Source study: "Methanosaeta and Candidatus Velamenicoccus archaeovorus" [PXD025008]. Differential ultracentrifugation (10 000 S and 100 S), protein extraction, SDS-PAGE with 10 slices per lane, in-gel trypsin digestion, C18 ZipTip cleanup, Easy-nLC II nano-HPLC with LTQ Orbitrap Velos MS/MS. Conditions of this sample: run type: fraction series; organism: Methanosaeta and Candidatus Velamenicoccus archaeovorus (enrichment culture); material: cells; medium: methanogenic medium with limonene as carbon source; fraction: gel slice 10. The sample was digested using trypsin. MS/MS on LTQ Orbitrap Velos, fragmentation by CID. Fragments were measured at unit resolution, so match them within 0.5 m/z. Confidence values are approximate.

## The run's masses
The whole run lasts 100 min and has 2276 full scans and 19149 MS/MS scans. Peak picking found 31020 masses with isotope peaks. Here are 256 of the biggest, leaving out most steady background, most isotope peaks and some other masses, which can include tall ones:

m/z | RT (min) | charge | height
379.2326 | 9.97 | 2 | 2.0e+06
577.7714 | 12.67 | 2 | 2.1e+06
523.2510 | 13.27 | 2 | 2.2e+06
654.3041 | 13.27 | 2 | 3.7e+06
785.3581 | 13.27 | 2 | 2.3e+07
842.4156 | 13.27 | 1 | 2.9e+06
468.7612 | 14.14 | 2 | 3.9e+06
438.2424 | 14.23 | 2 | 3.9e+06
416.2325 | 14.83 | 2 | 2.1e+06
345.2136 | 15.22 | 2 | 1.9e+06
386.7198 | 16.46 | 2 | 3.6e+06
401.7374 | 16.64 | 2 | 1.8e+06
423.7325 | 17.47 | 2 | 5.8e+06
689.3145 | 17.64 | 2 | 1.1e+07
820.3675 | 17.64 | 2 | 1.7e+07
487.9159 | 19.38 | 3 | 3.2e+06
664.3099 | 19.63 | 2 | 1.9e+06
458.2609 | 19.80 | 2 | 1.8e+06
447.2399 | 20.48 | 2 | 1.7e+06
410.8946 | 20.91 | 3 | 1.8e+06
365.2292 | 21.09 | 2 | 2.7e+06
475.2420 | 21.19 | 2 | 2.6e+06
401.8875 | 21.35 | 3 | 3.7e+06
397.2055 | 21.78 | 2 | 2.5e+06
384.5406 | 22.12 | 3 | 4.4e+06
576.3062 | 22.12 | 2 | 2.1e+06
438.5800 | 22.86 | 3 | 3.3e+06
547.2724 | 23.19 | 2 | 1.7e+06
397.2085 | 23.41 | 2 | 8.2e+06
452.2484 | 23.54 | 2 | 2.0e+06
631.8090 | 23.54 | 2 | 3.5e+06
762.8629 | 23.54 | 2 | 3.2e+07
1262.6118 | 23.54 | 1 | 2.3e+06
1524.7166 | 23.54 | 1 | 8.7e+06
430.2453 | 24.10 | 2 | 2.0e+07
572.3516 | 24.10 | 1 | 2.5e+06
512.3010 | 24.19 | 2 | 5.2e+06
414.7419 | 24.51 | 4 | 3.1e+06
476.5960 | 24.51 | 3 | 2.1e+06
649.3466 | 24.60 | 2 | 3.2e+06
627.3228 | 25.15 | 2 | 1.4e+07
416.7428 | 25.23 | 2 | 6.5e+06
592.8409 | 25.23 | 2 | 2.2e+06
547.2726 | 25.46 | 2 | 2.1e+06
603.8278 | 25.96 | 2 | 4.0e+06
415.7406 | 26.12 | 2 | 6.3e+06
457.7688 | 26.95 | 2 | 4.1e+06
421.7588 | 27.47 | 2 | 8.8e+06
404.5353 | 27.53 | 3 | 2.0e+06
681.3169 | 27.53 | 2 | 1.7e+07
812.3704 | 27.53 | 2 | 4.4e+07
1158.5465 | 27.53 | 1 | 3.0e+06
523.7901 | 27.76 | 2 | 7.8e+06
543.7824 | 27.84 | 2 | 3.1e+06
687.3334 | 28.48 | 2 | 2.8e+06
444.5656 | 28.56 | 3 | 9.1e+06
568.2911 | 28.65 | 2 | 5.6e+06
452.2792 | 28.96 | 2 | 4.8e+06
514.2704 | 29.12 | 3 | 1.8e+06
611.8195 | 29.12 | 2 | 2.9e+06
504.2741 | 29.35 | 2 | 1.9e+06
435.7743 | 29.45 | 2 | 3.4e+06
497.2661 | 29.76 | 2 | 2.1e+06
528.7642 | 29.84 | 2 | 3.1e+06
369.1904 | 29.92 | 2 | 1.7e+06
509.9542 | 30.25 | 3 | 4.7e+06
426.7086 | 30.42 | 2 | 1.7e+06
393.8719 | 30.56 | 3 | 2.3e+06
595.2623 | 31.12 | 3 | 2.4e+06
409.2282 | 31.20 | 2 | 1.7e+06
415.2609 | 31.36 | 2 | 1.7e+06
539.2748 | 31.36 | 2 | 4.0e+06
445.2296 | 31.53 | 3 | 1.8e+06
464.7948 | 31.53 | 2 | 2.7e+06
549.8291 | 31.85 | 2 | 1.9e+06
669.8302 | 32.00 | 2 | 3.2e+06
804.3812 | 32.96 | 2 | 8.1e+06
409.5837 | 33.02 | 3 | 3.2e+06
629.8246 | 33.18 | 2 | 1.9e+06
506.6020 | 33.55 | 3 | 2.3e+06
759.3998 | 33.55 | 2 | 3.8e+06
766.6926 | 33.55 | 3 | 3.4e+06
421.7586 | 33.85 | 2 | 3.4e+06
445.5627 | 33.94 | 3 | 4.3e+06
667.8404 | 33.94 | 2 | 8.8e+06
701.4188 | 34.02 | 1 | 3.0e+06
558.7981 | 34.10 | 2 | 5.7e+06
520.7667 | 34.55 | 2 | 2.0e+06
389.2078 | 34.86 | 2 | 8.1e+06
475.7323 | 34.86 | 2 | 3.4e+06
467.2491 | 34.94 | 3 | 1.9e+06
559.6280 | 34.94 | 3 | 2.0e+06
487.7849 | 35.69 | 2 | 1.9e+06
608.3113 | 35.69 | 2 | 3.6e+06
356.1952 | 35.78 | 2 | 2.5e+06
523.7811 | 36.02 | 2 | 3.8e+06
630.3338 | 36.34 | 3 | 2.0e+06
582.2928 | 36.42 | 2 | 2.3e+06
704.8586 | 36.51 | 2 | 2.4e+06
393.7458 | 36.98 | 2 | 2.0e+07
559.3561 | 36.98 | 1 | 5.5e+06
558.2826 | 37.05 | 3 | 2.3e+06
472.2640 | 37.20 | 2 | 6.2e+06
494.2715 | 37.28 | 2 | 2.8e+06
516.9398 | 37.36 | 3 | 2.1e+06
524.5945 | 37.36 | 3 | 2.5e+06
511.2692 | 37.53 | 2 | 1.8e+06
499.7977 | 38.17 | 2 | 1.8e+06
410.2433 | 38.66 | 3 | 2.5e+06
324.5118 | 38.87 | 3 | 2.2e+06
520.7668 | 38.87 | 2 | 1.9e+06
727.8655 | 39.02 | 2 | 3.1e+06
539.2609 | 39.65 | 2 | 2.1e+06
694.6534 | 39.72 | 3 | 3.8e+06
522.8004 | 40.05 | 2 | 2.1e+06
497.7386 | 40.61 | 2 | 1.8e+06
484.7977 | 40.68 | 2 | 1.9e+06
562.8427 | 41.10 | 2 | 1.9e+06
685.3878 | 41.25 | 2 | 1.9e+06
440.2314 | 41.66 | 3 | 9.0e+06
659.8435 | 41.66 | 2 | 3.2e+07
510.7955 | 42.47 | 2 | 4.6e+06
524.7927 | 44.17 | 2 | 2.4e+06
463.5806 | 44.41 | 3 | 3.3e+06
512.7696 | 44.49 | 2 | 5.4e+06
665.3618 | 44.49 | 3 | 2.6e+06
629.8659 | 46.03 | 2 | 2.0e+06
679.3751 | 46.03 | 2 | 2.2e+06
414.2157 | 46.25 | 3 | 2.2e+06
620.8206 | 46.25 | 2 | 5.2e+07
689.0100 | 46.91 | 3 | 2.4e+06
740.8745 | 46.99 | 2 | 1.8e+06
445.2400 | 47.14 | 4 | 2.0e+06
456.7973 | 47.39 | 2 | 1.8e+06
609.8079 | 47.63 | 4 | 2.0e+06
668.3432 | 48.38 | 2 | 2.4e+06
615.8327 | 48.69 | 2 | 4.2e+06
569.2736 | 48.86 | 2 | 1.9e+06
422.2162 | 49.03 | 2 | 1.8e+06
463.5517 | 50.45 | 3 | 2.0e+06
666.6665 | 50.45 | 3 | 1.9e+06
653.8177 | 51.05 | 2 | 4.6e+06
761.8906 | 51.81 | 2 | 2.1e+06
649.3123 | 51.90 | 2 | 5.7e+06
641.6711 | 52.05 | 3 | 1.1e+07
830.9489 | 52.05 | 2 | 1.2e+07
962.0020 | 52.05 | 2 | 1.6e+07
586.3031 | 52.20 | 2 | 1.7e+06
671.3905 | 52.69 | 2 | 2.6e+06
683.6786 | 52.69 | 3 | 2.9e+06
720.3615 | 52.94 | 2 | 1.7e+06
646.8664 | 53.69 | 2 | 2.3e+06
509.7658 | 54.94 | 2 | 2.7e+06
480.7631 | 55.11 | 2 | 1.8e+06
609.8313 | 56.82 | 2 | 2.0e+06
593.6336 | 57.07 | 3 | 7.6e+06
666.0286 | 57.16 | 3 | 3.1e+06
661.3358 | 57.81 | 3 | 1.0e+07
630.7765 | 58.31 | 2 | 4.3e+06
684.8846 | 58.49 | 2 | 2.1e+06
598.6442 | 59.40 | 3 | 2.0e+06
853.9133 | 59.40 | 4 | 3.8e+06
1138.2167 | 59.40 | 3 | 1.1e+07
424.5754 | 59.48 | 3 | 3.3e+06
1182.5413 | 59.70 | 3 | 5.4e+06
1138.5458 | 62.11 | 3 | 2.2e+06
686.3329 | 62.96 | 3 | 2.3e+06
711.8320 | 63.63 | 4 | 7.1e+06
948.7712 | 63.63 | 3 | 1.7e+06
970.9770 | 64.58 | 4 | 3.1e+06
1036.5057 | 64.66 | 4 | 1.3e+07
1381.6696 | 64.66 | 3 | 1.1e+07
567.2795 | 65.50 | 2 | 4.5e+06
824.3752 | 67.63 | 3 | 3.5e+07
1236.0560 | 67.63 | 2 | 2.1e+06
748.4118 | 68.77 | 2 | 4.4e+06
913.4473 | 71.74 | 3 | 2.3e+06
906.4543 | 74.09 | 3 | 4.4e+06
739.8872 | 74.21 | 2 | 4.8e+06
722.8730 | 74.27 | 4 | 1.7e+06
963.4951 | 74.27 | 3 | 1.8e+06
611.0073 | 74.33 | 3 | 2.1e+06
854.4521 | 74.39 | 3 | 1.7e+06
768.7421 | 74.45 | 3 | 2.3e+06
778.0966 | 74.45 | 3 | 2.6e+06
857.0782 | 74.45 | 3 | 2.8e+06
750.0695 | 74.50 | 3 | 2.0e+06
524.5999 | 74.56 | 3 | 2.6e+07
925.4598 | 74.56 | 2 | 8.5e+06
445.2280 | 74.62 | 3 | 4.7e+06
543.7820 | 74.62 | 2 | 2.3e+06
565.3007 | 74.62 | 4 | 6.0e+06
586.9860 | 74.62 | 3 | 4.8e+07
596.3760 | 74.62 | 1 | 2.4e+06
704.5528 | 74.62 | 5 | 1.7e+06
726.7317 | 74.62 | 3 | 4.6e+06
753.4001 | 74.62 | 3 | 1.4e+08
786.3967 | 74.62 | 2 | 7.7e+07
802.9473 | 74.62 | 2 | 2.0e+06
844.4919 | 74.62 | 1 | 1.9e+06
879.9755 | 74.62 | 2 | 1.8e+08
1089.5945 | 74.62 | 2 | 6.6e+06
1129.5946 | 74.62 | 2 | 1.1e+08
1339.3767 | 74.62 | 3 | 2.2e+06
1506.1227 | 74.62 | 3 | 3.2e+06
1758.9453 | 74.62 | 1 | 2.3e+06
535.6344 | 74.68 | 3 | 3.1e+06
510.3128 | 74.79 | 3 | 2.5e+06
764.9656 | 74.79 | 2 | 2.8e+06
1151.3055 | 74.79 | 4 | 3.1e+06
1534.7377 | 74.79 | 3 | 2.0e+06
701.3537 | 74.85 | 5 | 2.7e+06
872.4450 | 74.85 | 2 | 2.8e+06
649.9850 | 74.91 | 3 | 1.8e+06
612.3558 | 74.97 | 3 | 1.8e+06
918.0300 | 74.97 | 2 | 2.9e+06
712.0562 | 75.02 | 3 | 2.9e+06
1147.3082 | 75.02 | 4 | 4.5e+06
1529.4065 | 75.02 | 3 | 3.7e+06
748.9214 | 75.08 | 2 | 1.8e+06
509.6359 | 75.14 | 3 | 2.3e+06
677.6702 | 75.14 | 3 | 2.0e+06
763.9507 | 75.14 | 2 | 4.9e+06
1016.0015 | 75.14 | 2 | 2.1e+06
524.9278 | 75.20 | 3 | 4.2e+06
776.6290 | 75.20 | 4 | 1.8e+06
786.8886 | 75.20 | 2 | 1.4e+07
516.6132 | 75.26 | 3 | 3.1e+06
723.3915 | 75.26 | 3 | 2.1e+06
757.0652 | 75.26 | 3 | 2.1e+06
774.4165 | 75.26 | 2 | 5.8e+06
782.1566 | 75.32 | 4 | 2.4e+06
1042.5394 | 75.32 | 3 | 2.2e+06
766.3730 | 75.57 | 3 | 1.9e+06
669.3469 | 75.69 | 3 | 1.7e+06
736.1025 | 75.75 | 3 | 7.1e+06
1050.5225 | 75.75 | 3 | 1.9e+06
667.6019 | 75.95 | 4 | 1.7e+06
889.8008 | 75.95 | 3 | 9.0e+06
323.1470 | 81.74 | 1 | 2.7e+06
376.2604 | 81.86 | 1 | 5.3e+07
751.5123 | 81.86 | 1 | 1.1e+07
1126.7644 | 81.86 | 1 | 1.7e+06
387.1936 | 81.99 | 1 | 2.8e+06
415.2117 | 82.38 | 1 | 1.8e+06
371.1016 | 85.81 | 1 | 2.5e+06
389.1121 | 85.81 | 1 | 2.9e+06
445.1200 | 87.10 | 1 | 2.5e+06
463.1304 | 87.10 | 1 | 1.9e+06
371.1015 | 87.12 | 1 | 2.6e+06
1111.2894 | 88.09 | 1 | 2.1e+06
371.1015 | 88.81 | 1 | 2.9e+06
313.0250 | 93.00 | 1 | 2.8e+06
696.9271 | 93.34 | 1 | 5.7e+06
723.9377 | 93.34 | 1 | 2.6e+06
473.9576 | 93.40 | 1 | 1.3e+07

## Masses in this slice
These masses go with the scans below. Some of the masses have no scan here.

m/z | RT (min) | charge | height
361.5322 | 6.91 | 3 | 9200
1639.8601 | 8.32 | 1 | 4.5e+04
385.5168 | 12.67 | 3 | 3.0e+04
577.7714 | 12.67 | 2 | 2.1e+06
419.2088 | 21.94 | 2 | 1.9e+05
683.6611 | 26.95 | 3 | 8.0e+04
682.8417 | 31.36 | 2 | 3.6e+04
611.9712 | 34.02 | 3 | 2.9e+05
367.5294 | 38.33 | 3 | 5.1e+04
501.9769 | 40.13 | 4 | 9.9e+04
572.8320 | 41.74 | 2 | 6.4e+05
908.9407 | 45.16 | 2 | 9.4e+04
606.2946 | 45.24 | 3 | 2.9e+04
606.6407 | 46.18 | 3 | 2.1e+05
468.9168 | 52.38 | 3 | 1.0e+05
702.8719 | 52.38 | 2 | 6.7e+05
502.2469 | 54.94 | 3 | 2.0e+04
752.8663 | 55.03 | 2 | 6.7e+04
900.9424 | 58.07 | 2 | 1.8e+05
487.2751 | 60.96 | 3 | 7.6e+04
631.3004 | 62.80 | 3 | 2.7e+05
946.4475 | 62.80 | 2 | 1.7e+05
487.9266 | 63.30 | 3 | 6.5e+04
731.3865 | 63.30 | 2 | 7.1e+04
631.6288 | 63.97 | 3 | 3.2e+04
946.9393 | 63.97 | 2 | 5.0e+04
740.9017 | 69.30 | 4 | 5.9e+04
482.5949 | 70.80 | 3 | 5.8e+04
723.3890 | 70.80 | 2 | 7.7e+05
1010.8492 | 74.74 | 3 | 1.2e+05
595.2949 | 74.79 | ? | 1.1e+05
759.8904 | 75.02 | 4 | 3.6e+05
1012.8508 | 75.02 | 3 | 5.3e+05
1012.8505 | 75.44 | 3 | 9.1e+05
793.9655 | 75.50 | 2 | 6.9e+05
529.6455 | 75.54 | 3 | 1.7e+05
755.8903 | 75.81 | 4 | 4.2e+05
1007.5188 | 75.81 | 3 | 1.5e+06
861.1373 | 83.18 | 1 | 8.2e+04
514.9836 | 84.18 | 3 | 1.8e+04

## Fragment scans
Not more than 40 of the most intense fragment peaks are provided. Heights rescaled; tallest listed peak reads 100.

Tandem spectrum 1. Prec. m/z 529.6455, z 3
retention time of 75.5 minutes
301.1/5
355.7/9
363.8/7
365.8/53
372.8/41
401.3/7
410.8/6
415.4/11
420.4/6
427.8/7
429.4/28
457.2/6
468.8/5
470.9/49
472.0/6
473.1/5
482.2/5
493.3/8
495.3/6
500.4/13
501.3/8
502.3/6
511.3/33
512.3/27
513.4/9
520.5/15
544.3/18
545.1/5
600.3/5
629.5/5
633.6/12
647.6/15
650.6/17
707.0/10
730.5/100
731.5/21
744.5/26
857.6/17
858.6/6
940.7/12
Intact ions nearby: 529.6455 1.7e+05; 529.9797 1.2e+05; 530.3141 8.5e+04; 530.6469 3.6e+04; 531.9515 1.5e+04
Leading candidate: SSIIVFPLPLEMLK (99%)
Peak assignments: y6 2+ = 365.8; b7 2+ = 372.8; b4 = 401.3; b8-H2O 2+ = 420.4; b8 2+ = 429.4; y8 2+ = 470.9; b5 = 500.4; y4 = 520.5; y9 2+ = 544.3; b6-H2O = 629.5; y5 = 633.6; b6 = 647.6; y11 2+ = 650.6; y12 2+ = 707.0; y6 = 730.5; y6 iso1 = 731.5; b7 = 744.5; b8 = 857.6; b8 iso1 = 858.6; y8 = 940.7

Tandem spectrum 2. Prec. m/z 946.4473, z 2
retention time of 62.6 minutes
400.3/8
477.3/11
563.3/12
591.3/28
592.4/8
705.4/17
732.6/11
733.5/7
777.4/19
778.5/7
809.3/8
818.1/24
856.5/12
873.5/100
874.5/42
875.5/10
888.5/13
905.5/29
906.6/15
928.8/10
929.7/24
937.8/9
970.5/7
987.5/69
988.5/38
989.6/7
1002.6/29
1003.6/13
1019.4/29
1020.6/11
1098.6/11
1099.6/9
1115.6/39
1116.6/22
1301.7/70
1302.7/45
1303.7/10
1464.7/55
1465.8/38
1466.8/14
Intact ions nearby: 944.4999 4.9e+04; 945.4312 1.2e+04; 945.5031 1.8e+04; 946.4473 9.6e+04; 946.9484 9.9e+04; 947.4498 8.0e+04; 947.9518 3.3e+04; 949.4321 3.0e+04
Leading candidate: WAGIYWQNPANNWGSK (99%)
Peak assignments: a4 = 400.3; y4 = 477.3; a5 = 563.3; y5 or b5 = 591.3; y6 = 705.4; b6 = 777.4; b6 iso1 = 778.5; y14 2+ = 818.1; y8-NH3 = 856.5; y8 = 873.5; y8 iso1 = 874.5; b7-NH3 = 888.5; b7 = 905.5; b7 iso1 = 906.6; parent-H2O 2+ = 937.8; y9-NH3 = 970.5; y9 = 987.5; y9 iso1 = 988.5; b8-NH3 = 1002.6; b8-NH3 iso1 = 1003.6; b8 = 1019.4; b8 iso1 = 1020.6; b9-H2O or y10-NH3 = 1098.6; y10 = 1115.6; b9 = 1116.6; y11 = 1301.7; y11 iso1 = 1302.7; y12 = 1464.7; y12 iso1 = 1465.8

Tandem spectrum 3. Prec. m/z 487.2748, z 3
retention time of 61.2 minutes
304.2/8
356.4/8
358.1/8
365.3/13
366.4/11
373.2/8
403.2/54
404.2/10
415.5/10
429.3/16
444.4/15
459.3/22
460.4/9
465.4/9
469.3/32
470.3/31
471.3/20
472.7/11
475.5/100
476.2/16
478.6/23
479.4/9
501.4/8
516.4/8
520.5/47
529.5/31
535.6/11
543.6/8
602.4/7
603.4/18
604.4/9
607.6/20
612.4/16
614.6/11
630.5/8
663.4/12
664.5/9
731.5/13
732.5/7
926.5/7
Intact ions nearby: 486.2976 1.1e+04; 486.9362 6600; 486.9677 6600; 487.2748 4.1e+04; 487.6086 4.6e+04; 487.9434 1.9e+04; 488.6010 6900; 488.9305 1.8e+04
Leading candidate: TGTIGTVVQSLVER (99%)
Peak assignments: y2 = 304.2; b8-H2O 2+ = 356.4; b8 2+ = 365.3; b4 = 373.2; y3 = 403.2; y3 iso1 = 404.2; b9 2+ = 429.3; y8 2+ = 465.4; b10 2+ = 472.7; y4 = 516.4; b11-H2O 2+ = 520.5; b11 2+ = 529.5; a7 = 602.4; y5 = 603.4; y5 iso1 = 604.4; b7 = 630.5; y6 = 731.5; y6 iso1 = 732.5; b10-H2O = 926.5

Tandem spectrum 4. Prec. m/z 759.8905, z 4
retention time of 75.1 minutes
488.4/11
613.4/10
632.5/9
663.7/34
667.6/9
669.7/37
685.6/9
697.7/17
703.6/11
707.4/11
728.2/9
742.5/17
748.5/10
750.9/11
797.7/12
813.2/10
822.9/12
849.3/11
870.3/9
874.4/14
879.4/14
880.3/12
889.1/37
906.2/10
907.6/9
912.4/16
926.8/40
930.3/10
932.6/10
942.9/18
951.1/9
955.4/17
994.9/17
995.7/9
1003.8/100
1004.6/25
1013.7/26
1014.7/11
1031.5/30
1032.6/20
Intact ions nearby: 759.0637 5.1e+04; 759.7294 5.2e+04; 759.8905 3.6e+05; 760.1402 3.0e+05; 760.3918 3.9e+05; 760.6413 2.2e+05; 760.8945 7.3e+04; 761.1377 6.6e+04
Leading candidate: GIASVSMQTGVPVIFGVITADTM(+15.99)EQAIER (60%)
Peak assignments: y4 = 488.4; y7-H2O = 874.4; b10 = 932.6; y18 2+ = 1003.8; b21-H2O 2+ or b11-H2O = 1013.7; b11 = 1031.5; b11 iso1 = 1032.6

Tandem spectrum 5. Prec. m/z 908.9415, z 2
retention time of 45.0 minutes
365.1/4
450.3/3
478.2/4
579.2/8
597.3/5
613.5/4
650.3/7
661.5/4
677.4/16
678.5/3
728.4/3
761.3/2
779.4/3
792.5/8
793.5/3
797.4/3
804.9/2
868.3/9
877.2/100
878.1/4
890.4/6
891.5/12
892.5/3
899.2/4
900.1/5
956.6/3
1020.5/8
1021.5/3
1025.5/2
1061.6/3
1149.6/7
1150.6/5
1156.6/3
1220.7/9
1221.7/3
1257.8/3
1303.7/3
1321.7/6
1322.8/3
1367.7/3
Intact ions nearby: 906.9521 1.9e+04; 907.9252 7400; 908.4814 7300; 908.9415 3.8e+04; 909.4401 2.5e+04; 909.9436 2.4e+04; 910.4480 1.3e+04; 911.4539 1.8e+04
Leading candidate: (-17.03)-QPSSLTAEEVDNIM(+15.99)KR (99%)
Peak assignments: y3 = 450.3; b5-H2O = 478.2; b6 = 597.3; b7-H2O = 650.3; y11 2+ = 661.5; y5 = 677.4; y5 iso1 = 678.5; b8-H2O = 779.4; y6 = 792.5; y6 iso1 = 793.5; b8 = 797.4; y14 2+ = 804.9; y7 = 891.5; y7 iso1 = 892.5; parent-H2O 2+ = 900.1; y8 = 1020.5; y8 iso1 = 1021.5; b10 = 1025.5; y9 = 1149.6; y9 iso1 = 1150.6; y10 = 1220.7; y10 iso1 = 1221.7; y11-H2O = 1303.7; y11 = 1321.7; y11 iso1 = 1322.8; b13 = 1367.7

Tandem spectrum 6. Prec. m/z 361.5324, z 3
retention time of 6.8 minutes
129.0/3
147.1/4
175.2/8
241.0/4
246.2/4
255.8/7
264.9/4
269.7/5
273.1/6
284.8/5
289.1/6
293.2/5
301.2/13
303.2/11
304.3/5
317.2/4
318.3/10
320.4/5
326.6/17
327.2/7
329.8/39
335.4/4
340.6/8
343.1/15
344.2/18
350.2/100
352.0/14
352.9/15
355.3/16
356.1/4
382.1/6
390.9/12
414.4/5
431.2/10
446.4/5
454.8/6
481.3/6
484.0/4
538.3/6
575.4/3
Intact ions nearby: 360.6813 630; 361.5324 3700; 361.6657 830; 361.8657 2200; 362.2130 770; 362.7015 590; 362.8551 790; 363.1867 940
Leading candidate: VRAPGGNQQR (99%)
Peak assignments: y1 = 175.2; b6 2+ = 269.7; y2 = 303.2; b7 2+ = 326.6; b3 = 327.2; y6 2+ = 329.8; b8 2+ = 390.9; y3 = 431.2; b9 2+ = 454.8; b5 = 481.3; b6 = 538.3

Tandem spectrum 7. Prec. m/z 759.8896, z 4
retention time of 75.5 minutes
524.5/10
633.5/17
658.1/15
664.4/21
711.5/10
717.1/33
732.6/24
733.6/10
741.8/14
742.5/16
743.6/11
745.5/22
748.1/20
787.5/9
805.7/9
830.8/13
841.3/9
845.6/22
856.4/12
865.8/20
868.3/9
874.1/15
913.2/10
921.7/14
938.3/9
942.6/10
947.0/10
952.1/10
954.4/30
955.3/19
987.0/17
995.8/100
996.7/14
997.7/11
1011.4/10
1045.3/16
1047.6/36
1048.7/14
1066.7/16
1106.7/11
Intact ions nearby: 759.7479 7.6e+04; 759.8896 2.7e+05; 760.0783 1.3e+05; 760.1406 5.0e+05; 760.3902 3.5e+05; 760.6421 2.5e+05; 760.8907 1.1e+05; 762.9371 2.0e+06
Leading candidate: GIASVSM(+15.99)QTGVPVIFGVITADTMEQAIER (60%)
Peak assignments: y6 = 745.5; y15 2+ = 841.3; y17 2+ = 947.0; y18 2+ = 995.8; y19 2+ = 1045.3; b11 = 1047.6; b11 iso1 = 1048.7

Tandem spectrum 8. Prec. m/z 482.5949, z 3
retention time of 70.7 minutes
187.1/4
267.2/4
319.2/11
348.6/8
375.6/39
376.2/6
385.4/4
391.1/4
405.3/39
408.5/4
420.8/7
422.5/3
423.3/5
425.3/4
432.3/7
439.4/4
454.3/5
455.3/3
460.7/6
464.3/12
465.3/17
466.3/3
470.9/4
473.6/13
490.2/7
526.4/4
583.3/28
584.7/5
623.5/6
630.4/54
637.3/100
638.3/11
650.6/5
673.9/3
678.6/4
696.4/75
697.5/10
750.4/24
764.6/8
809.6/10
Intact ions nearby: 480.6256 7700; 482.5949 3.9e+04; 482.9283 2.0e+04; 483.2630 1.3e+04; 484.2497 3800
Leading candidate: VSPELGLIFDPMK (99%)
Peak assignments: b2 = 187.1; y5 2+ = 319.2; b7 2+ = 348.6; y6 2+ = 375.6; b8 2+ = 405.3; y7-H2O 2+ = 423.3; y7 2+ = 432.3; y8 2+ = 460.7; y4 = 490.2; b5 = 526.4; b6 = 583.3; y11 2+ = 630.4; y5 = 637.3; y5 iso1 = 638.3; b12 2+ = 650.6; y12 2+ = 673.9; b7 = 696.4; b7 iso1 = 697.5; y6 = 750.4; b8 = 809.6

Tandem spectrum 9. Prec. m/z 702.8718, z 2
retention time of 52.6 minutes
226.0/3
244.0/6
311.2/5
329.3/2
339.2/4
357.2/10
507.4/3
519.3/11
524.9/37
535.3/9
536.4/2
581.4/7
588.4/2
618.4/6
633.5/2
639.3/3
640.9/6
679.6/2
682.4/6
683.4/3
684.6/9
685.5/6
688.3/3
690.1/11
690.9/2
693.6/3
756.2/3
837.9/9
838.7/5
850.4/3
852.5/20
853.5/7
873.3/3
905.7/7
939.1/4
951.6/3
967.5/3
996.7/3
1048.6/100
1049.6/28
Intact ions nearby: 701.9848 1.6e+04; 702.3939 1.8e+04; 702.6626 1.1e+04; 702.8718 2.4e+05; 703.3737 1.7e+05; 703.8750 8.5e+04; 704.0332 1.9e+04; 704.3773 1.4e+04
Leading candidate: ENIPVFSVGDTVK (99%)
Peak assignments: b2-H2O = 226.0; b2 = 244.0; b3-H2O = 339.2; b3 = 357.2; y5 = 519.3; y10 2+ = 524.9; b5-H2O = 535.3; y11 2+ = 581.4; y6 = 618.4; b6-H2O = 682.4; y8 = 852.5; y8 iso1 = 853.5; y9 = 951.6; y10 = 1048.6; y10 iso1 = 1049.6

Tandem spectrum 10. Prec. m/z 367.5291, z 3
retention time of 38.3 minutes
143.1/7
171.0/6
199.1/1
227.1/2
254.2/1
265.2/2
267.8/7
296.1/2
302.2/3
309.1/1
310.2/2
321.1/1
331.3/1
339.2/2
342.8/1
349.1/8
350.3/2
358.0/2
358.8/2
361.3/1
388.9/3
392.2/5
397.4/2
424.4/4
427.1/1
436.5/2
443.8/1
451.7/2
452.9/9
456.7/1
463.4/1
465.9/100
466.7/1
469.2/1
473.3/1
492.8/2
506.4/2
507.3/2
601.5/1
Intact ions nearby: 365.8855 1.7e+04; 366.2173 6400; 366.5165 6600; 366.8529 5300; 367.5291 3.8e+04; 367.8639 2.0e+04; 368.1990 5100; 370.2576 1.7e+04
Leading candidate: none found

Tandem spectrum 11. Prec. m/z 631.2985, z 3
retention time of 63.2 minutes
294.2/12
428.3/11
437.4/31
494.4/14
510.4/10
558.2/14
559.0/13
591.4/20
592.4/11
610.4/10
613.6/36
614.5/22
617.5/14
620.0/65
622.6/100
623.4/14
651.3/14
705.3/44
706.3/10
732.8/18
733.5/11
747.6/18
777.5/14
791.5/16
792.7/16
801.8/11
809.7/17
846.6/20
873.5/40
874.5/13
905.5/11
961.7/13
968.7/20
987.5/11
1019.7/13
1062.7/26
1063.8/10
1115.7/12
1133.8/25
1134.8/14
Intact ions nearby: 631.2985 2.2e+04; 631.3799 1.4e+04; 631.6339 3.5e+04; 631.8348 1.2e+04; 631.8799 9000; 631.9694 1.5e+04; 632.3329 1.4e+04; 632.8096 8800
The same neutral mass as scan 2, in a different charge state. Recurring here: scan 2's b6, b7, b8, y6, y9 and y10.
Leading candidate: WAGIYWQNPANNWGSK (90%)
Peak assignments: b4 = 428.3; y8 2+ = 437.4; y9 2+ = 494.4; b8 2+ = 510.4; y5 or b5 = 591.4; y11 2+ or b11 2+ = 651.3; y6 = 705.3; y6 iso1 = 706.3; y12 2+ = 732.8; b6 = 777.5; y8 or b15 2+ = 873.5; b7 = 905.5; y9 = 987.5; b8 = 1019.7; y10 = 1115.7

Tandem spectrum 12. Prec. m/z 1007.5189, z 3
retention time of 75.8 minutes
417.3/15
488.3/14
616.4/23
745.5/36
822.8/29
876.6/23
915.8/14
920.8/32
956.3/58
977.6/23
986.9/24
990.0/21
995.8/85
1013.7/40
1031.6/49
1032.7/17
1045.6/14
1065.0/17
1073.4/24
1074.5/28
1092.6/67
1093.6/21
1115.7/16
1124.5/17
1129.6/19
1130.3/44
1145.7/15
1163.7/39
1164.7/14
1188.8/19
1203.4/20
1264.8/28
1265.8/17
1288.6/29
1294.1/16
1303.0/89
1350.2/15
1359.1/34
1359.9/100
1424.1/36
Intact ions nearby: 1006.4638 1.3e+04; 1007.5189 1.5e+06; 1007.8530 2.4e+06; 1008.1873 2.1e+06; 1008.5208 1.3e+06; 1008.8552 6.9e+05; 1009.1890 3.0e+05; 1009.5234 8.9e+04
Leading candidate: GIASVSMQTGVPVIFGVITADTMEQAIER (90%)
Peak assignments: y3 = 417.3; y4 = 488.3; y5 = 616.4; y6 = 745.5; b17 2+ = 822.8; y7 = 876.6; b19-H2O 2+ = 920.8; b20-H2O 2+ = 956.3; y8 = 977.6; y18 2+ = 995.8; b21-H2O 2+ or b11-H2O = 1013.7; b11 = 1031.6; b11 iso1 = 1032.7; b22 2+ = 1073.4; y9 = 1092.6; y9 iso1 = 1093.6; y21 2+ = 1124.5; y10-H2O = 1145.7; y10 = 1163.7; y10 iso1 = 1164.7; b24 2+ = 1203.4; y11 = 1264.8; y11 iso1 = 1265.8; b26 2+ = 1303.0; b27 2+ = 1359.1; b28 2+ = 1424.1

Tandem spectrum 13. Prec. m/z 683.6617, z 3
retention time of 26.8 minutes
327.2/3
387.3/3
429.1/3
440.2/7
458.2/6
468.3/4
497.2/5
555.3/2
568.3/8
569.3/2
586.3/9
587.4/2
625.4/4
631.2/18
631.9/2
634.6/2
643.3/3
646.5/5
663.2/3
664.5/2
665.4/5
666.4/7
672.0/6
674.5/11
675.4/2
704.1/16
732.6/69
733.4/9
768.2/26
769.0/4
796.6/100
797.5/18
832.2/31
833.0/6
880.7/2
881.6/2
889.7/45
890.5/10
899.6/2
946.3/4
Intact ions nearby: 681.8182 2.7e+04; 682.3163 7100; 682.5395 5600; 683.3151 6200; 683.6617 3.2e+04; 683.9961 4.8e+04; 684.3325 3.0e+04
Leading candidate: GTIDAGAGN(+0.98)GSSVAVSADKENK (80%)
Peak assignments: b4 = 387.3; b5-H2O = 440.2; b5 = 458.2; b6-H2O = 497.2; b7-H2O = 568.3; b7-H2O iso1 = 569.3; b7 = 586.3; b7 iso1 = 587.4; y20 3+ = 631.2; b8 = 643.3; y13 2+ = 646.5; y14 2+ or y6 = 704.1; y15 2+ = 732.6; y16 2+ = 768.2; y17 2+ = 796.6; y18 2+ = 832.2; y19 2+ = 889.7

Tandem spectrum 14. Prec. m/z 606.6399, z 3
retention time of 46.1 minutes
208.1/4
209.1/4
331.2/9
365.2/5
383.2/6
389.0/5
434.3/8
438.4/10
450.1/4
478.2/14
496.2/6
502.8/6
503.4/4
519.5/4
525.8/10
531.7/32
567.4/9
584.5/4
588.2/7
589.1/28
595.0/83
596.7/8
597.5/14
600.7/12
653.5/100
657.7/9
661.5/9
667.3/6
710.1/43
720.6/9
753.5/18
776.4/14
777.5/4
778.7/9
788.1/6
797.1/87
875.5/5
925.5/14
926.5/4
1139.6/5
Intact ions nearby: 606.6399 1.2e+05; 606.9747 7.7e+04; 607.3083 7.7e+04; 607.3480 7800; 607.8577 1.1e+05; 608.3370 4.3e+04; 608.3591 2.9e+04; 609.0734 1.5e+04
Leading candidate: QPSSLTAEEVDNIMKR (99%)
Peak assignments: b2-H2O = 208.1; y5 2+ = 331.2; b4-NH3 = 383.2; y6 2+ = 389.0; y3 = 434.3; y7 2+ = 438.4; b5-NH3 = 496.2; y14-H2O 3+ = 525.8; y14 3+ = 531.7; y9 2+ = 567.4; parent-H2O 3+ = 600.7; y11 2+ = 653.5; y5 = 661.5; b7-H2O = 667.3; y12 2+ = 710.1; y13 2+ = 753.5; y6 = 776.4; y6 iso1 = 777.5; y14-H2O 2+ = 788.1; y14 2+ = 797.1; y7 = 875.5; b9-H2O = 925.5; b9-H2O iso1 = 926.5; b11-H2O = 1139.6

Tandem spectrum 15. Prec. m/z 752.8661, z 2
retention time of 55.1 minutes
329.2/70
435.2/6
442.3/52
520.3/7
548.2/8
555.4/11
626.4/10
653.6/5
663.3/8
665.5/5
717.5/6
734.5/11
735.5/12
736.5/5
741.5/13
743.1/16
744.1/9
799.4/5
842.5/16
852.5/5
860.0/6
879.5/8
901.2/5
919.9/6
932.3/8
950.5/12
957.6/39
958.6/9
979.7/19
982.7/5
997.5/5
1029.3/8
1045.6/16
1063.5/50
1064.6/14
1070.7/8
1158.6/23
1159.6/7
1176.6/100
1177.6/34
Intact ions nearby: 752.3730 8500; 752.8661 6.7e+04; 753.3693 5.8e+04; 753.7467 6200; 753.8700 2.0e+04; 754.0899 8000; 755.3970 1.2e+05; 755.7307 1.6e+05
Leading candidate: FGDDIDTDAIIPGR (99%)
Peak assignments: y3 = 329.2; b4 = 435.2; y4 = 442.3; a5 = 520.3; b5 = 548.2; y5 = 555.4; y6 = 626.4; b6 = 663.3; y7 = 741.5; y8 = 842.5; b8 = 879.5; b9-H2O = 932.3; b9 = 950.5; y9 = 957.6; y9 iso1 = 958.6; b10-H2O = 1045.6; b10 = 1063.5; b10 iso1 = 1064.6; y10 = 1070.7; b11-H2O = 1158.6; b11 = 1176.6; b11 iso1 = 1177.6

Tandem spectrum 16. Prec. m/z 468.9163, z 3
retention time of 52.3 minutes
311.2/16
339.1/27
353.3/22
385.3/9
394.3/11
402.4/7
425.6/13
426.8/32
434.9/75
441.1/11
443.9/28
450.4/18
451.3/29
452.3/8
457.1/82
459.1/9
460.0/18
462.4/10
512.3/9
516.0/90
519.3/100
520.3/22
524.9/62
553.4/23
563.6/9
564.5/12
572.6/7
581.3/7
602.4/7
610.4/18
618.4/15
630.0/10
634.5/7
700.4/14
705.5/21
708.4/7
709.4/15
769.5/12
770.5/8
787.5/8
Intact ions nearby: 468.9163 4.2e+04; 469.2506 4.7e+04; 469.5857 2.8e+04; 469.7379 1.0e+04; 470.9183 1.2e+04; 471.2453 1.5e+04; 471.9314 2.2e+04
The same neutral mass as scan 9, in a different charge state and at about the same time. Shared peaks include scan 9's y5, y6, y10 2+ and y11 2+.
Leading candidate: ENIPVFSVGDTVK (99%)
Peak assignments: y7 2+ = 353.3; b7-H2O 2+ = 385.3; b7 2+ = 394.3; y8 2+ = 426.8; b8-H2O 2+ = 434.9; b8 2+ = 443.9; y4 = 462.4; y10-H2O 2+ = 516.0; y5 = 519.3; y5 iso1 = 520.3; y10 2+ = 524.9; b5 = 553.4; y11-H2O 2+ = 572.6; y11 2+ = 581.3; y6 = 618.4; b6 = 700.4; y7 = 705.5; b7-H2O = 769.5; b7 = 787.5

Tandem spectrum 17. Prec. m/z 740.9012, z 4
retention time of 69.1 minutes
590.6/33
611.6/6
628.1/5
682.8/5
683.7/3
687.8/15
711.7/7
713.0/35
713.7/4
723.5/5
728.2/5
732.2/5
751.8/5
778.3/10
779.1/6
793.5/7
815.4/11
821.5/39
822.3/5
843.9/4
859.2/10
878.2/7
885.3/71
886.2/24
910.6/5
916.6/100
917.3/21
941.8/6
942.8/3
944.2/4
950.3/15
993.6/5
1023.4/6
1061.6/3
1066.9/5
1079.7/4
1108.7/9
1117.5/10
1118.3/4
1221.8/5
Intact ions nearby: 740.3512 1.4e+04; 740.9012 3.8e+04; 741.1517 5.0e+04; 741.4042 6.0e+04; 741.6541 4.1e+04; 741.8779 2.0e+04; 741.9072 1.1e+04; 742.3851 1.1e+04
Leading candidate: LTNGIEVTSYIPGIGHN(+0.98)LQEHSVVLIR (25%); else LTN(+0.98)GIEVTSYIPGIGHNLQEHSVVLIR (20%); else LTNGIEVTSYIPGIGHNLQ(+0.98)EHSVVLIR (5%)
Peak assignments, assuming the first: y16 3+ = 590.6; y12 2+ = 723.5; y22 3+ or b23 3+ = 821.5; y23 3+ = 859.2; y16 2+ = 885.3; y25 3+ = 916.6; y26 3+ = 950.3; y20-H2O 2+ = 1108.7; y20 2+ = 1117.5

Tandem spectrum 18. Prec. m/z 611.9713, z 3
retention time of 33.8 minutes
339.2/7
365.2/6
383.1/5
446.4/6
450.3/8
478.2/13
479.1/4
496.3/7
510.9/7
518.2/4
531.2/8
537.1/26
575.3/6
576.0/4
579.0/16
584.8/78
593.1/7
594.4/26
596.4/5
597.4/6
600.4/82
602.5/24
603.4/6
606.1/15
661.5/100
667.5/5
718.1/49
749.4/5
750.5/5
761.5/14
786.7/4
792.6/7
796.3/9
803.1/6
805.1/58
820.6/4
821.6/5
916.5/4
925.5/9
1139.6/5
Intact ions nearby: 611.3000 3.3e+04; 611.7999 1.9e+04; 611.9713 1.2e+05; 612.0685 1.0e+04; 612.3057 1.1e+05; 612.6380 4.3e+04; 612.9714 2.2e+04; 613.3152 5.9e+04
Relative to scan 14, this peptide measures about 15.99 Da heavier. Shifted by that mass, divided by the ion's charge: that scan's y3 to 450.3, y5 2+ to 339.2, y6 to 792.6, y7 2+ to 446.4, y9 2+ to 575.3.
Leading candidate: QPSSLTAEEVDNIM(+15.99)KR (99%)
Peak assignments: y5 2+ = 339.2; b4-NH3 = 383.1; y7 2+ = 446.4; y3 = 450.3; b5-NH3 = 496.3; y8 2+ = 510.9; y14 3+ = 537.1; y9 2+ = 575.3; b11 2+ = 579.0; b6-H2O = 596.4; b6-NH3 = 597.4; parent-H2O 3+ = 606.1; y11 2+ = 661.5; b7-H2O = 667.5; y12 2+ = 718.1; y13 2+ = 761.5; y6 = 792.6; y14 2+ = 805.1; b9-H2O = 925.5

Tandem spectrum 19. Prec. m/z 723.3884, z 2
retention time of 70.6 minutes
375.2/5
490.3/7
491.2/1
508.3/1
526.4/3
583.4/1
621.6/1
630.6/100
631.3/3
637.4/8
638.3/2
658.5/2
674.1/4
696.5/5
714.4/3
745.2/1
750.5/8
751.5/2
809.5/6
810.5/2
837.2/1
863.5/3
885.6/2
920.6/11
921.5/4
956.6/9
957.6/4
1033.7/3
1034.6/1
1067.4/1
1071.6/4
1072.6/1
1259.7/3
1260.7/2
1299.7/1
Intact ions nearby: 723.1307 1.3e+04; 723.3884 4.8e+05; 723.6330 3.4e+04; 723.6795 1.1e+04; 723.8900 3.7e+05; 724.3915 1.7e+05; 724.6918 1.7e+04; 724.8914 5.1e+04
The same neutral mass as scan 8, in a different charge state and at about the same time. The peaks in common include that scan's b6, b7, b8, y4, y5, y6, y11 2+ and y12 2+.
Leading candidate: VSPELGLIFDPMK (99%)
Peak assignments: y3 = 375.2; y4 = 490.3; y4 iso1 = 491.2; b5-H2O = 508.3; b5 = 526.4; b6 = 583.4; y11 2+ = 630.6; y5 = 637.4; y5 iso1 = 638.3; y12 2+ = 674.1; b7 = 696.5; parent-H2O 2+ = 714.4; y6 = 750.5; y6 iso1 = 751.5; b8 = 809.5; b8 iso1 = 810.5; y7 = 863.5; y8 = 920.6; y8 iso1 = 921.5; b9 = 956.6; b9 iso1 = 957.6; y9 = 1033.7; y9 iso1 = 1034.6; b10 = 1071.6; b10 iso1 = 1072.6; y11 = 1259.7; y11 iso1 = 1260.7; b12 = 1299.7

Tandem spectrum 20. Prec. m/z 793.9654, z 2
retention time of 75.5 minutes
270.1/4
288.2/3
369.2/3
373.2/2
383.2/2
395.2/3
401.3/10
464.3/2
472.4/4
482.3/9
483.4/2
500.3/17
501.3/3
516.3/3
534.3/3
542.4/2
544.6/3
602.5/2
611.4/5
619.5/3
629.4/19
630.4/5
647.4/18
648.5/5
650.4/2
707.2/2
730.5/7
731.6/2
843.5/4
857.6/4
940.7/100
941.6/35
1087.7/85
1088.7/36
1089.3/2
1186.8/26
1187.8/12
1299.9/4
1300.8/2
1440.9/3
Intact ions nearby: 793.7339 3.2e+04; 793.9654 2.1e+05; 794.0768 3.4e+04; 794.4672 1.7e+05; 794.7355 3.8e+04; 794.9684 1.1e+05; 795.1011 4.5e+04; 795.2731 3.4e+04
Same neutral mass as scan 1, at another charge and at about the same time. Recurring here: scan 1's b5, b6, b8, y6, y8, y9 2+, y11 2+ and y12 2+.
Leading candidate: SSIIVFPLPLEMLK (99%)
Peak assignments: b3-H2O = 270.1; b3 = 288.2; b4-H2O = 383.2; b4 = 401.3; a5 = 472.4; b5-H2O = 482.3; b5 = 500.3; b5 iso1 = 501.3; y9 2+ = 544.6; a6 = 619.5; b6-H2O = 629.4; b6 = 647.4; b6 iso1 = 648.5; y11 2+ = 650.4; y12 2+ = 707.2; y6 = 730.5; y6 iso1 = 731.6; y7 = 843.5; b8 = 857.6; y8 = 940.7; y8 iso1 = 941.6; y9 = 1087.7; y9 iso1 = 1088.7; y10 = 1186.8; y10 iso1 = 1187.8; y11 = 1299.9; y11 iso1 = 1300.8; b13 = 1440.9

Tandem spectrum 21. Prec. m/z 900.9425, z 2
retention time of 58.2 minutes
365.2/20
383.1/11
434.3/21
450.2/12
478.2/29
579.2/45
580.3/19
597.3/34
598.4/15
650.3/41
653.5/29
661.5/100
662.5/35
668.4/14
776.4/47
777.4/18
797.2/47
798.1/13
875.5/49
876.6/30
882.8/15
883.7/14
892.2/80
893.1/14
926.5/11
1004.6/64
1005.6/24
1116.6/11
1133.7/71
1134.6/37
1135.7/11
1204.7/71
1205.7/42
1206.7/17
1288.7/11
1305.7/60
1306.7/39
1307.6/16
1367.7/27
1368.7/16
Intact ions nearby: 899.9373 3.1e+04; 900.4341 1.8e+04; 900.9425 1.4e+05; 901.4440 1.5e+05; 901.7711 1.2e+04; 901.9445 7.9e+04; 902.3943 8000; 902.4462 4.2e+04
Compared with scan 5, this peptide measures about 16.00 Da lighter. The peaks in common include that scan's b6 and b13. Moved by the same mass: that scan's y3 to 434.3, y5 to 661.5, y6 to 776.4, y7 to 875.5, y8 to 1004.6.
Leading candidate: (-17.03)-QPSSLTAEEVDNIMKR (99%)
Peak assignments: b4-H2O = 365.2; b4 = 383.1; y3 = 434.3; b5-H2O = 478.2; b6-H2O = 579.2; b6 = 597.3; b6 iso1 = 598.4; b7-H2O = 650.3; y11 2+ = 653.5; y5 = 661.5; y5 iso1 = 662.5; b7 = 668.4; y6 = 776.4; y6 iso1 = 777.4; y14 2+ = 797.2; y7 = 875.5; y7 iso1 = 876.6; parent-H2O 2+ = 892.2; b9 = 926.5; y8 = 1004.6; y8 iso1 = 1005.6; y9-NH3 = 1116.6; y9 = 1133.7; y9 iso1 = 1134.6; y10 = 1204.7; y10 iso1 = 1205.7; y11-NH3 = 1288.7; y11 = 1305.7; y11 iso1 = 1306.7; b13 = 1367.7; b13 iso1 = 1368.7

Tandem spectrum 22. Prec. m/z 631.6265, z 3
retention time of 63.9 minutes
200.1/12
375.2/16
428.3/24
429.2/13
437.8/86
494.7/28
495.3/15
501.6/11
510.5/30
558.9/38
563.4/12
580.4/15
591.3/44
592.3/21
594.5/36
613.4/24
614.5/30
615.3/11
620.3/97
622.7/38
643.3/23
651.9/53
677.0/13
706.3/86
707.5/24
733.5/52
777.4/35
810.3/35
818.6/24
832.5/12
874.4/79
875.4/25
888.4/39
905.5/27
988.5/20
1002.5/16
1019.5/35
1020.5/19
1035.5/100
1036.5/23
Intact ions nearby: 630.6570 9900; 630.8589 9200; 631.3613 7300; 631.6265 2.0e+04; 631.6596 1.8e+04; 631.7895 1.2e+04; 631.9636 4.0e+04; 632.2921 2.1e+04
Against scan 2, the neutral mass is about 0.98 Da heavier. Shared peaks include scan 2's b7, b8 and y14 2+.
Leading candidate: WAGIYWQNPANN(+0.98)WGSK (85%); else WAGIYWQNPAN(+0.98)NWGSK (10%)
Peak assignments, assuming the first: b4 = 428.3; y8 2+ = 437.8; y9 2+ = 494.7; b8 2+ = 510.5; y10 2+ or b9 2+ = 558.9; a5 = 563.4; b5 = 591.3; y5 = 592.3; b10 2+ = 594.5; y11 2+ = 651.9; y6 = 706.3; y6 iso1 = 707.5; y12 2+ = 733.5; b6 or y7 = 777.4; y14 2+ = 818.6; y8 or b15 2+ = 874.4; b7-NH3 = 888.4; b7 = 905.5; y9 = 988.5; b8 = 1019.5; b8 iso1 = 1020.5

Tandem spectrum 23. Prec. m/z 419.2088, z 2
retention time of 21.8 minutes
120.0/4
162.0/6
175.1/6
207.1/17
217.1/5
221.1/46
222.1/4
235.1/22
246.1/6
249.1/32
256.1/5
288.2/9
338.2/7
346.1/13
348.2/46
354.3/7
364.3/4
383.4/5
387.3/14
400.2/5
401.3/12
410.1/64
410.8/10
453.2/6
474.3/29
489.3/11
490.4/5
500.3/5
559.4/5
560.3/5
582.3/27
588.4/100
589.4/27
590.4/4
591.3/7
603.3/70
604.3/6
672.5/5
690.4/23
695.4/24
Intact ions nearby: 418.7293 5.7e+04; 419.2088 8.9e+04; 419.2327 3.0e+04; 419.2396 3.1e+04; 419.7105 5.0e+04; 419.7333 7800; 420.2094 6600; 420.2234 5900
Leading candidate: AAIEDYR (95%)
Peak assignments: y1 = 175.1; b3 = 256.1; y2 = 338.2; y5 2+ = 348.2; parent-H2O 2+ = 410.1; y3 = 453.2; b5 = 500.3; y4 = 582.3; y5 = 695.4

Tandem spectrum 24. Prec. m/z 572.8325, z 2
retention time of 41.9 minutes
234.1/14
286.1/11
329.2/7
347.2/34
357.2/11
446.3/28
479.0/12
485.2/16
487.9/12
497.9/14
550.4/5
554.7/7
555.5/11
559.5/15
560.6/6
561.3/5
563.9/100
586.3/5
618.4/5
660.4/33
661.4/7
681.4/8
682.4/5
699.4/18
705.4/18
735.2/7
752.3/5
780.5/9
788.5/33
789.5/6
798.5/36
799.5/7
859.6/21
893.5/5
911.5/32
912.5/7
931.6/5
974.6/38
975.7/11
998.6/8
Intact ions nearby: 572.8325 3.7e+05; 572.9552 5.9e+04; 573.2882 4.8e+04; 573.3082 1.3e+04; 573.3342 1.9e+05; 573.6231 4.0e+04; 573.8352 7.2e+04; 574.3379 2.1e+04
Leading candidate: GLDAQTLVISK (99%)
Peak assignments: y2 = 234.1; b3 = 286.1; y3 = 347.2; b4 = 357.2; y4 = 446.3; y9-H2O 2+ = 479.0; b5 = 485.2; y9 2+ = 487.9; y5 = 559.5; y5 iso1 = 560.6; parent-H2O 2+ = 563.9; b6 = 586.3; y6 = 660.4; y6 iso1 = 661.4; b7-H2O = 681.4; b7 = 699.4; b8-H2O = 780.5; y7 = 788.5; y7 iso1 = 789.5; b8 = 798.5; b8 iso1 = 799.5; y8 = 859.6; b9-H2O = 893.5; b9 = 911.5; b9 iso1 = 912.5; y9 = 974.6; y9 iso1 = 975.7; b10 = 998.6

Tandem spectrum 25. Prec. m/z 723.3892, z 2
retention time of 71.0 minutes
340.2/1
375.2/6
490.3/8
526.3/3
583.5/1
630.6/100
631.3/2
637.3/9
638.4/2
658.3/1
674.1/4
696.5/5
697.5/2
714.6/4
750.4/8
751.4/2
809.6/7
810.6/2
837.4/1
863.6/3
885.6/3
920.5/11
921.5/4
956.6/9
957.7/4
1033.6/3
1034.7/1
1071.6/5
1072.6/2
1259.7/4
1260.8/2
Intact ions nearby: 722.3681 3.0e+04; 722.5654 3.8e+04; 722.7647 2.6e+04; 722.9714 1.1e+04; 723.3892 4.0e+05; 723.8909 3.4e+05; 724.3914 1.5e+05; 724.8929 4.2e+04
Same neutral mass as scan 8, in a different charge state and at about the same time. Shared peaks include that scan's b5, b7, b8, y4, y5, y6, y11 2+ and y12 2+.
Leading candidate: VSPELGLIFDPMK (99%)
Peak assignments: y3 = 375.2; y4 = 490.3; b5 = 526.3; y11 2+ = 630.6; y5 = 637.3; y5 iso1 = 638.4; y12 2+ = 674.1; b7 = 696.5; b7 iso1 = 697.5; parent-H2O 2+ = 714.6; y6 = 750.4; y6 iso1 = 751.4; b8 = 809.6; b8 iso1 = 810.6; y7 = 863.6; y8 = 920.5; y8 iso1 = 921.5; b9 = 956.6; b9 iso1 = 957.7; y9 = 1033.6; y9 iso1 = 1034.7; b10 = 1071.6; b10 iso1 = 1072.6; y11 = 1259.7; y11 iso1 = 1260.8

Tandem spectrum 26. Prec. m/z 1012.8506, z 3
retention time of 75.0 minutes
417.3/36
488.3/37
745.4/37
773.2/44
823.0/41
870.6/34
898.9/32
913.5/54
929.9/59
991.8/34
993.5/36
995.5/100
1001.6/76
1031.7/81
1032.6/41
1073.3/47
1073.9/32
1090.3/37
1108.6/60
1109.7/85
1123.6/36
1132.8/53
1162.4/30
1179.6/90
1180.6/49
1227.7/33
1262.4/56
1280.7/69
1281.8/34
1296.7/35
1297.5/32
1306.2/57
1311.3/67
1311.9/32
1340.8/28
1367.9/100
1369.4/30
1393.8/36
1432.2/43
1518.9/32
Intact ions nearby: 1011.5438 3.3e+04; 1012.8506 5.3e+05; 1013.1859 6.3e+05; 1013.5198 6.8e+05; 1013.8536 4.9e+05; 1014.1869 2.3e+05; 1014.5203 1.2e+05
Compared with scan 12, the neutral mass is about 16.00 Da heavier. Shared peaks include scan 12's b11, b22 2+, y3, y4 and y6. Shifted by that mass, divided by the ion's charge: that scan's b28 2+ to 1432.2, y8 to 993.5, y9 to 1108.6, y10 to 1179.6, y11 to 1280.7.
Leading candidate: GIASVSMQTGVPVIFGVITADTM(+15.99)EQAIER (90%)
Peak assignments: y3 = 417.3; y4 = 488.3; y6 = 745.4; b16 2+ = 773.2; b19 2+ = 929.9; y8 = 993.5; b11 = 1031.7; b11 iso1 = 1032.6; b22 2+ = 1073.3; y9 = 1108.6; y10 = 1179.6; y10 iso1 = 1180.6; b13 = 1227.7; y11 = 1280.7; y11 iso1 = 1281.8; b14 = 1340.8; y12 = 1393.8; b28 2+ = 1432.2

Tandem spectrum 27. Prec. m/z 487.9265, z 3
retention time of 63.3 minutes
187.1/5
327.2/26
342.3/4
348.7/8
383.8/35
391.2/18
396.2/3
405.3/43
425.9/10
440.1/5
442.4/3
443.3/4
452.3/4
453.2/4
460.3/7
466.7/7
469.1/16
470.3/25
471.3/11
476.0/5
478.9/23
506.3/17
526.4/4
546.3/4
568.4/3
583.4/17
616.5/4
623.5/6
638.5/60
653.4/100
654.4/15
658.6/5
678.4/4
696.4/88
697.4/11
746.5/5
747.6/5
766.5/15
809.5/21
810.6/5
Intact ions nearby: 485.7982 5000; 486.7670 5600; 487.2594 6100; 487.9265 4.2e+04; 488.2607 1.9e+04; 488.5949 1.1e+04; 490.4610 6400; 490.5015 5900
Against scan 25, this peptide measures about 15.99 Da heavier. The peaks in common include that scan's b5, b7 and b8. Moved by the same mass, divided by the ion's charge: that scan's y3 to 391.2, y4 to 506.3, y5 to 653.4, y6 to 766.5, y11 2+ to 638.5.
Leading candidate: VSPELGLIFDPM(+15.99)K (99%)
Peak assignments: b2 = 187.1; y5 2+ = 327.2; b7 2+ = 348.7; y6 2+ = 383.8; y3 = 391.2; b8 2+ = 405.3; y8 2+ = 469.1; b9 2+ = 478.9; y4 = 506.3; b5 = 526.4; b6 = 583.4; y11 2+ = 638.5; y5 = 653.4; y5 iso1 = 654.4; b12 2+ = 658.6; b7 = 696.4; b7 iso1 = 697.4; y6 = 766.5; b8 = 809.5; b8 iso1 = 810.6

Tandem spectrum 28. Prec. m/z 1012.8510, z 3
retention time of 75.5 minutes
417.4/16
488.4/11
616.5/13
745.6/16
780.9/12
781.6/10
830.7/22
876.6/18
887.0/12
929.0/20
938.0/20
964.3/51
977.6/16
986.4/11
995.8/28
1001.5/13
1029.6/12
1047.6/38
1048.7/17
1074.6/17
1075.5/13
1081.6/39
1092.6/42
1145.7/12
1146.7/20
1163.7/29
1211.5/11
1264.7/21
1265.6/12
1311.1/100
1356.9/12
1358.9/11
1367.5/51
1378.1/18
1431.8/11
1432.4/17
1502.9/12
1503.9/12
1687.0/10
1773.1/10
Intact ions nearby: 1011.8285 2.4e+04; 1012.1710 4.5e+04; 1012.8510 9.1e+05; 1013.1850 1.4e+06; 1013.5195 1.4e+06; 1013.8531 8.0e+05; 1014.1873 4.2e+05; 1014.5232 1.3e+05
The same precursor as scan 26 and at about the same time. A modification may sit on another residue here, which would move the fragments between the two sites. The peaks in common include scan 26's b28 2+, y3, y4 and y6.
Leading candidate: GIASVSM(+15.99)QTGVPVIFGVITADTMEQAIER (90%)
Peak assignments: y3 = 417.4; y4 = 488.4; y5 = 616.5; y6 = 745.6; b16 2+ = 780.9; b17 2+ = 830.7; y7 = 876.6; b18 2+ = 887.0; b20-H2O 2+ = 964.3; y8 = 977.6; y18 2+ = 995.8; b11-H2O = 1029.6; b11 = 1047.6; b11 iso1 = 1048.7; y9-H2O = 1074.6; y9-H2O iso1 = 1075.5; y9 = 1092.6; y10-H2O = 1145.7; y10-NH3 or b23 2+ = 1146.7; y10 = 1163.7; b24 2+ = 1211.5; y11 = 1264.7; y11 iso1 = 1265.6; b26 2+ = 1311.1; b14 = 1356.9; b27 2+ = 1367.5; b28 2+ = 1431.8; b18 = 1773.1

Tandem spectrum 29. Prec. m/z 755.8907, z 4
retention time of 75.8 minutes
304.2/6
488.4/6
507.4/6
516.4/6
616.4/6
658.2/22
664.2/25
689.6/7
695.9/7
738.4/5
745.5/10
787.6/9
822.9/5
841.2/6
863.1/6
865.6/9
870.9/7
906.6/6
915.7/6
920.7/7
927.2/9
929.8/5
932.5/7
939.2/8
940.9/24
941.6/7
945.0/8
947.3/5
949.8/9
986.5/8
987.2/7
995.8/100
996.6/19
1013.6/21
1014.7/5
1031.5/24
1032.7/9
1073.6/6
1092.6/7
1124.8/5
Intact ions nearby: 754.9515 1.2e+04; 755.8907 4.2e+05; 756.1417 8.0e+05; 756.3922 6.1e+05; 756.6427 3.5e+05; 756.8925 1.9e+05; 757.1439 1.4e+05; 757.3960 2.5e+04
Same neutral mass as scan 12, in a different charge state and at about the same time. The peaks in common include that scan's b11, y4, y5, y6, y9 and y18 2+.
Leading candidate: GIASVSMQTGVPVIFGVITADTMEQAIER (90%)
Peak assignments: y2 = 304.2; y4 = 488.4; y5 = 616.4; y12 2+ = 689.6; y6 = 745.5; y15 2+ = 841.2; b19-H2O 2+ = 920.7; b19 2+ = 929.8; b10 = 932.5; y17 2+ = 947.3; y18-H2O 2+ = 986.5; y18 2+ = 995.8; b11-H2O or b21-H2O 2+ = 1013.6; b11 = 1031.5; b11 iso1 = 1032.7; y9 = 1092.6

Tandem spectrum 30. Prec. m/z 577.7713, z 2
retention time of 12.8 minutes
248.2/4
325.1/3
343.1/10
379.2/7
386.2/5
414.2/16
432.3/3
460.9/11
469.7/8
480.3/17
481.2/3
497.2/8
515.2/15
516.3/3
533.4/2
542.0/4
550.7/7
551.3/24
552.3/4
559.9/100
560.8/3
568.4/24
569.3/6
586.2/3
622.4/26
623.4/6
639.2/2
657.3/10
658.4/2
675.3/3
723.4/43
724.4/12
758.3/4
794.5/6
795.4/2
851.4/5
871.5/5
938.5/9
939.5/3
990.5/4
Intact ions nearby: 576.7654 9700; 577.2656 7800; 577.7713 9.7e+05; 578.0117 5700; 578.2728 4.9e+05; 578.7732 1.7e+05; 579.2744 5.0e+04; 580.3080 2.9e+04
Leading candidate: ESSGATAATMTK (99%)
Peak assignments: y2 = 248.2; b4-H2O = 343.1; y3 = 379.2; b5-H2O = 414.2; b5 = 432.3; y10-H2O 2+ = 460.9; y10 2+ = 469.7; y4 = 480.3; y4 iso1 = 481.2; b6-H2O = 515.2; b6-H2O iso1 = 516.3; y5 = 551.3; y5 iso1 = 552.3; b7-H2O = 586.2; y6 = 622.4; y6 iso1 = 623.4; b8-H2O = 657.3; b8-H2O iso1 = 658.4; b8 = 675.3; y7 = 723.4; y7 iso1 = 724.4; b9-H2O = 758.3; y8 = 794.5; y8 iso1 = 795.4; y9 = 851.4; y10 = 938.5; y10 iso1 = 939.5; b11-H2O = 990.5

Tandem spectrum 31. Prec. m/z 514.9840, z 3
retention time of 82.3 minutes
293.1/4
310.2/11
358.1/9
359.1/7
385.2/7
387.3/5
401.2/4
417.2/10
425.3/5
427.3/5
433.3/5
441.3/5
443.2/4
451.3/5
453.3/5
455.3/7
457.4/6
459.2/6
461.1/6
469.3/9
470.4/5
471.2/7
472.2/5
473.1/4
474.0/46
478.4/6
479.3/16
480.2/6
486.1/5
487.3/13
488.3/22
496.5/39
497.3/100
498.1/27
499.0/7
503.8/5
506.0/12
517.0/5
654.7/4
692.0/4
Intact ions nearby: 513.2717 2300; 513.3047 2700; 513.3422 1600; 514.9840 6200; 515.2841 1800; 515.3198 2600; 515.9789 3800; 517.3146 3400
Leading candidate: unknown

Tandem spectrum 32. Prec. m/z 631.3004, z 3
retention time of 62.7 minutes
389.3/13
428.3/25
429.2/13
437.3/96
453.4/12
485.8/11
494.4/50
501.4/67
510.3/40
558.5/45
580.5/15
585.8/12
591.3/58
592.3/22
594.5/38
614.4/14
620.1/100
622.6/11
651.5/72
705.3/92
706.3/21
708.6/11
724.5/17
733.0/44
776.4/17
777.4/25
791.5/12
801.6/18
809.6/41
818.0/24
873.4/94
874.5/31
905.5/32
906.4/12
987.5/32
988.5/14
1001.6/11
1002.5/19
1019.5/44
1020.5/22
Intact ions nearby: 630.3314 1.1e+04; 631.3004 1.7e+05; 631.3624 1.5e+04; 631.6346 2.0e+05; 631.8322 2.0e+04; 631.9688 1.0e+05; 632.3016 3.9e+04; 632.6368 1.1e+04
Same neutral mass as scan 2, at another charge and at about the same time. Recurring here: that scan's b6, b7, b8, y6, y9 and y14 2+.
Leading candidate: WAGIYWQNPANNWGSK (99%)
Peak assignments: b4 = 428.3; y8 2+ = 437.3; b7 2+ = 453.4; y9 2+ = 494.4; b8-H2O 2+ = 501.4; b8 2+ = 510.3; y10 2+ = 558.5; y5 or b5 = 591.3; b10 2+ = 594.5; y11 2+ or b11 2+ = 651.5; y6 = 705.3; y6 iso1 = 706.3; b12 2+ = 708.6; y12 2+ = 733.0; y7 = 776.4; b6 = 777.4; b13 2+ = 801.6; y14 2+ = 818.0; y8 or b15 2+ = 873.4; b7 = 905.5; b7 iso1 = 906.4; y9 = 987.5; y9 iso1 = 988.5; b8 = 1019.5; b8 iso1 = 1020.5

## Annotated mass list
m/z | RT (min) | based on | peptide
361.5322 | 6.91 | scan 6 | VRAPGGNQQR
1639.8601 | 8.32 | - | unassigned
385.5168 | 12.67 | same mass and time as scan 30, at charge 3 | ESSGATAATMTK
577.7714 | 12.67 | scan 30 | ESSGATAATMTK
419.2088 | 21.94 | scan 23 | AAIEDYR
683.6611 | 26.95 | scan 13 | GTIDAGAGN(+0.98)GSSVAVSADKENK (uncertain)
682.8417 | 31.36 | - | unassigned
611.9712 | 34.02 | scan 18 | QPSSLTAEEVDNIM(+15.99)KR
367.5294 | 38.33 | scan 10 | unassigned
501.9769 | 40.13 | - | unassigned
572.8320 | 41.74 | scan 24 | GLDAQTLVISK
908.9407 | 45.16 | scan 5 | (-17.03)-QPSSLTAEEVDNIM(+15.99)KR
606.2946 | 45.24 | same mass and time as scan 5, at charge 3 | (-17.03)-QPSSLTAEEVDNIM(+15.99)KR
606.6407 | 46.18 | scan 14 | QPSSLTAEEVDNIMKR
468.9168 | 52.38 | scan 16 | ENIPVFSVGDTVK
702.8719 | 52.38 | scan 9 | ENIPVFSVGDTVK
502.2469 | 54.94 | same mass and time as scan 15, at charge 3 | FGDDIDTDAIIPGR
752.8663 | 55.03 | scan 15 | FGDDIDTDAIIPGR
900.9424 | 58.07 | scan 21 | (-17.03)-QPSSLTAEEVDNIMKR
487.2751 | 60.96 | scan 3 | TGTIGTVVQSLVER
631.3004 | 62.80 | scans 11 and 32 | WAGIYWQNPANNWGSK
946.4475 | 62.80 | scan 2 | WAGIYWQNPANNWGSK
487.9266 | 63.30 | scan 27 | VSPELGLIFDPM(+15.99)K
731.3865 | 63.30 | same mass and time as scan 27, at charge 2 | VSPELGLIFDPM(+15.99)K
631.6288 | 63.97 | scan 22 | WAGIYWQNPANN(+0.98)WGSK (site uncertain)
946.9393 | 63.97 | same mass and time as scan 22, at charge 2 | WAGIYWQNPANN(+0.98)WGSK (site uncertain)
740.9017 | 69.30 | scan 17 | LTNGIEVTSYIPGIGHN(+0.98)LQEHSVVLIR (only a guess)
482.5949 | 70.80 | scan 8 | VSPELGLIFDPMK
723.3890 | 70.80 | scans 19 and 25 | VSPELGLIFDPMK
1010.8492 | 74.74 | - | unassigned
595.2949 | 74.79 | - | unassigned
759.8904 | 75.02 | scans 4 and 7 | GIASVSMQTGVPVIFGVITADTM(+15.99)EQAIER (uncertain)
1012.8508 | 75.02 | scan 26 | GIASVSMQTGVPVIFGVITADTM(+15.99)EQAIER
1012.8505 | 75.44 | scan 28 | GIASVSM(+15.99)QTGVPVIFGVITADTMEQAIER
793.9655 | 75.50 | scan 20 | SSIIVFPLPLEMLK
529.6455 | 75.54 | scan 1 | SSIIVFPLPLEMLK
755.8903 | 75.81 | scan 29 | GIASVSMQTGVPVIFGVITADTMEQAIER
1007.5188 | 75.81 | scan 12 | GIASVSMQTGVPVIFGVITADTMEQAIER
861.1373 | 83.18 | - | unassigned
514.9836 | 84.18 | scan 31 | unassigned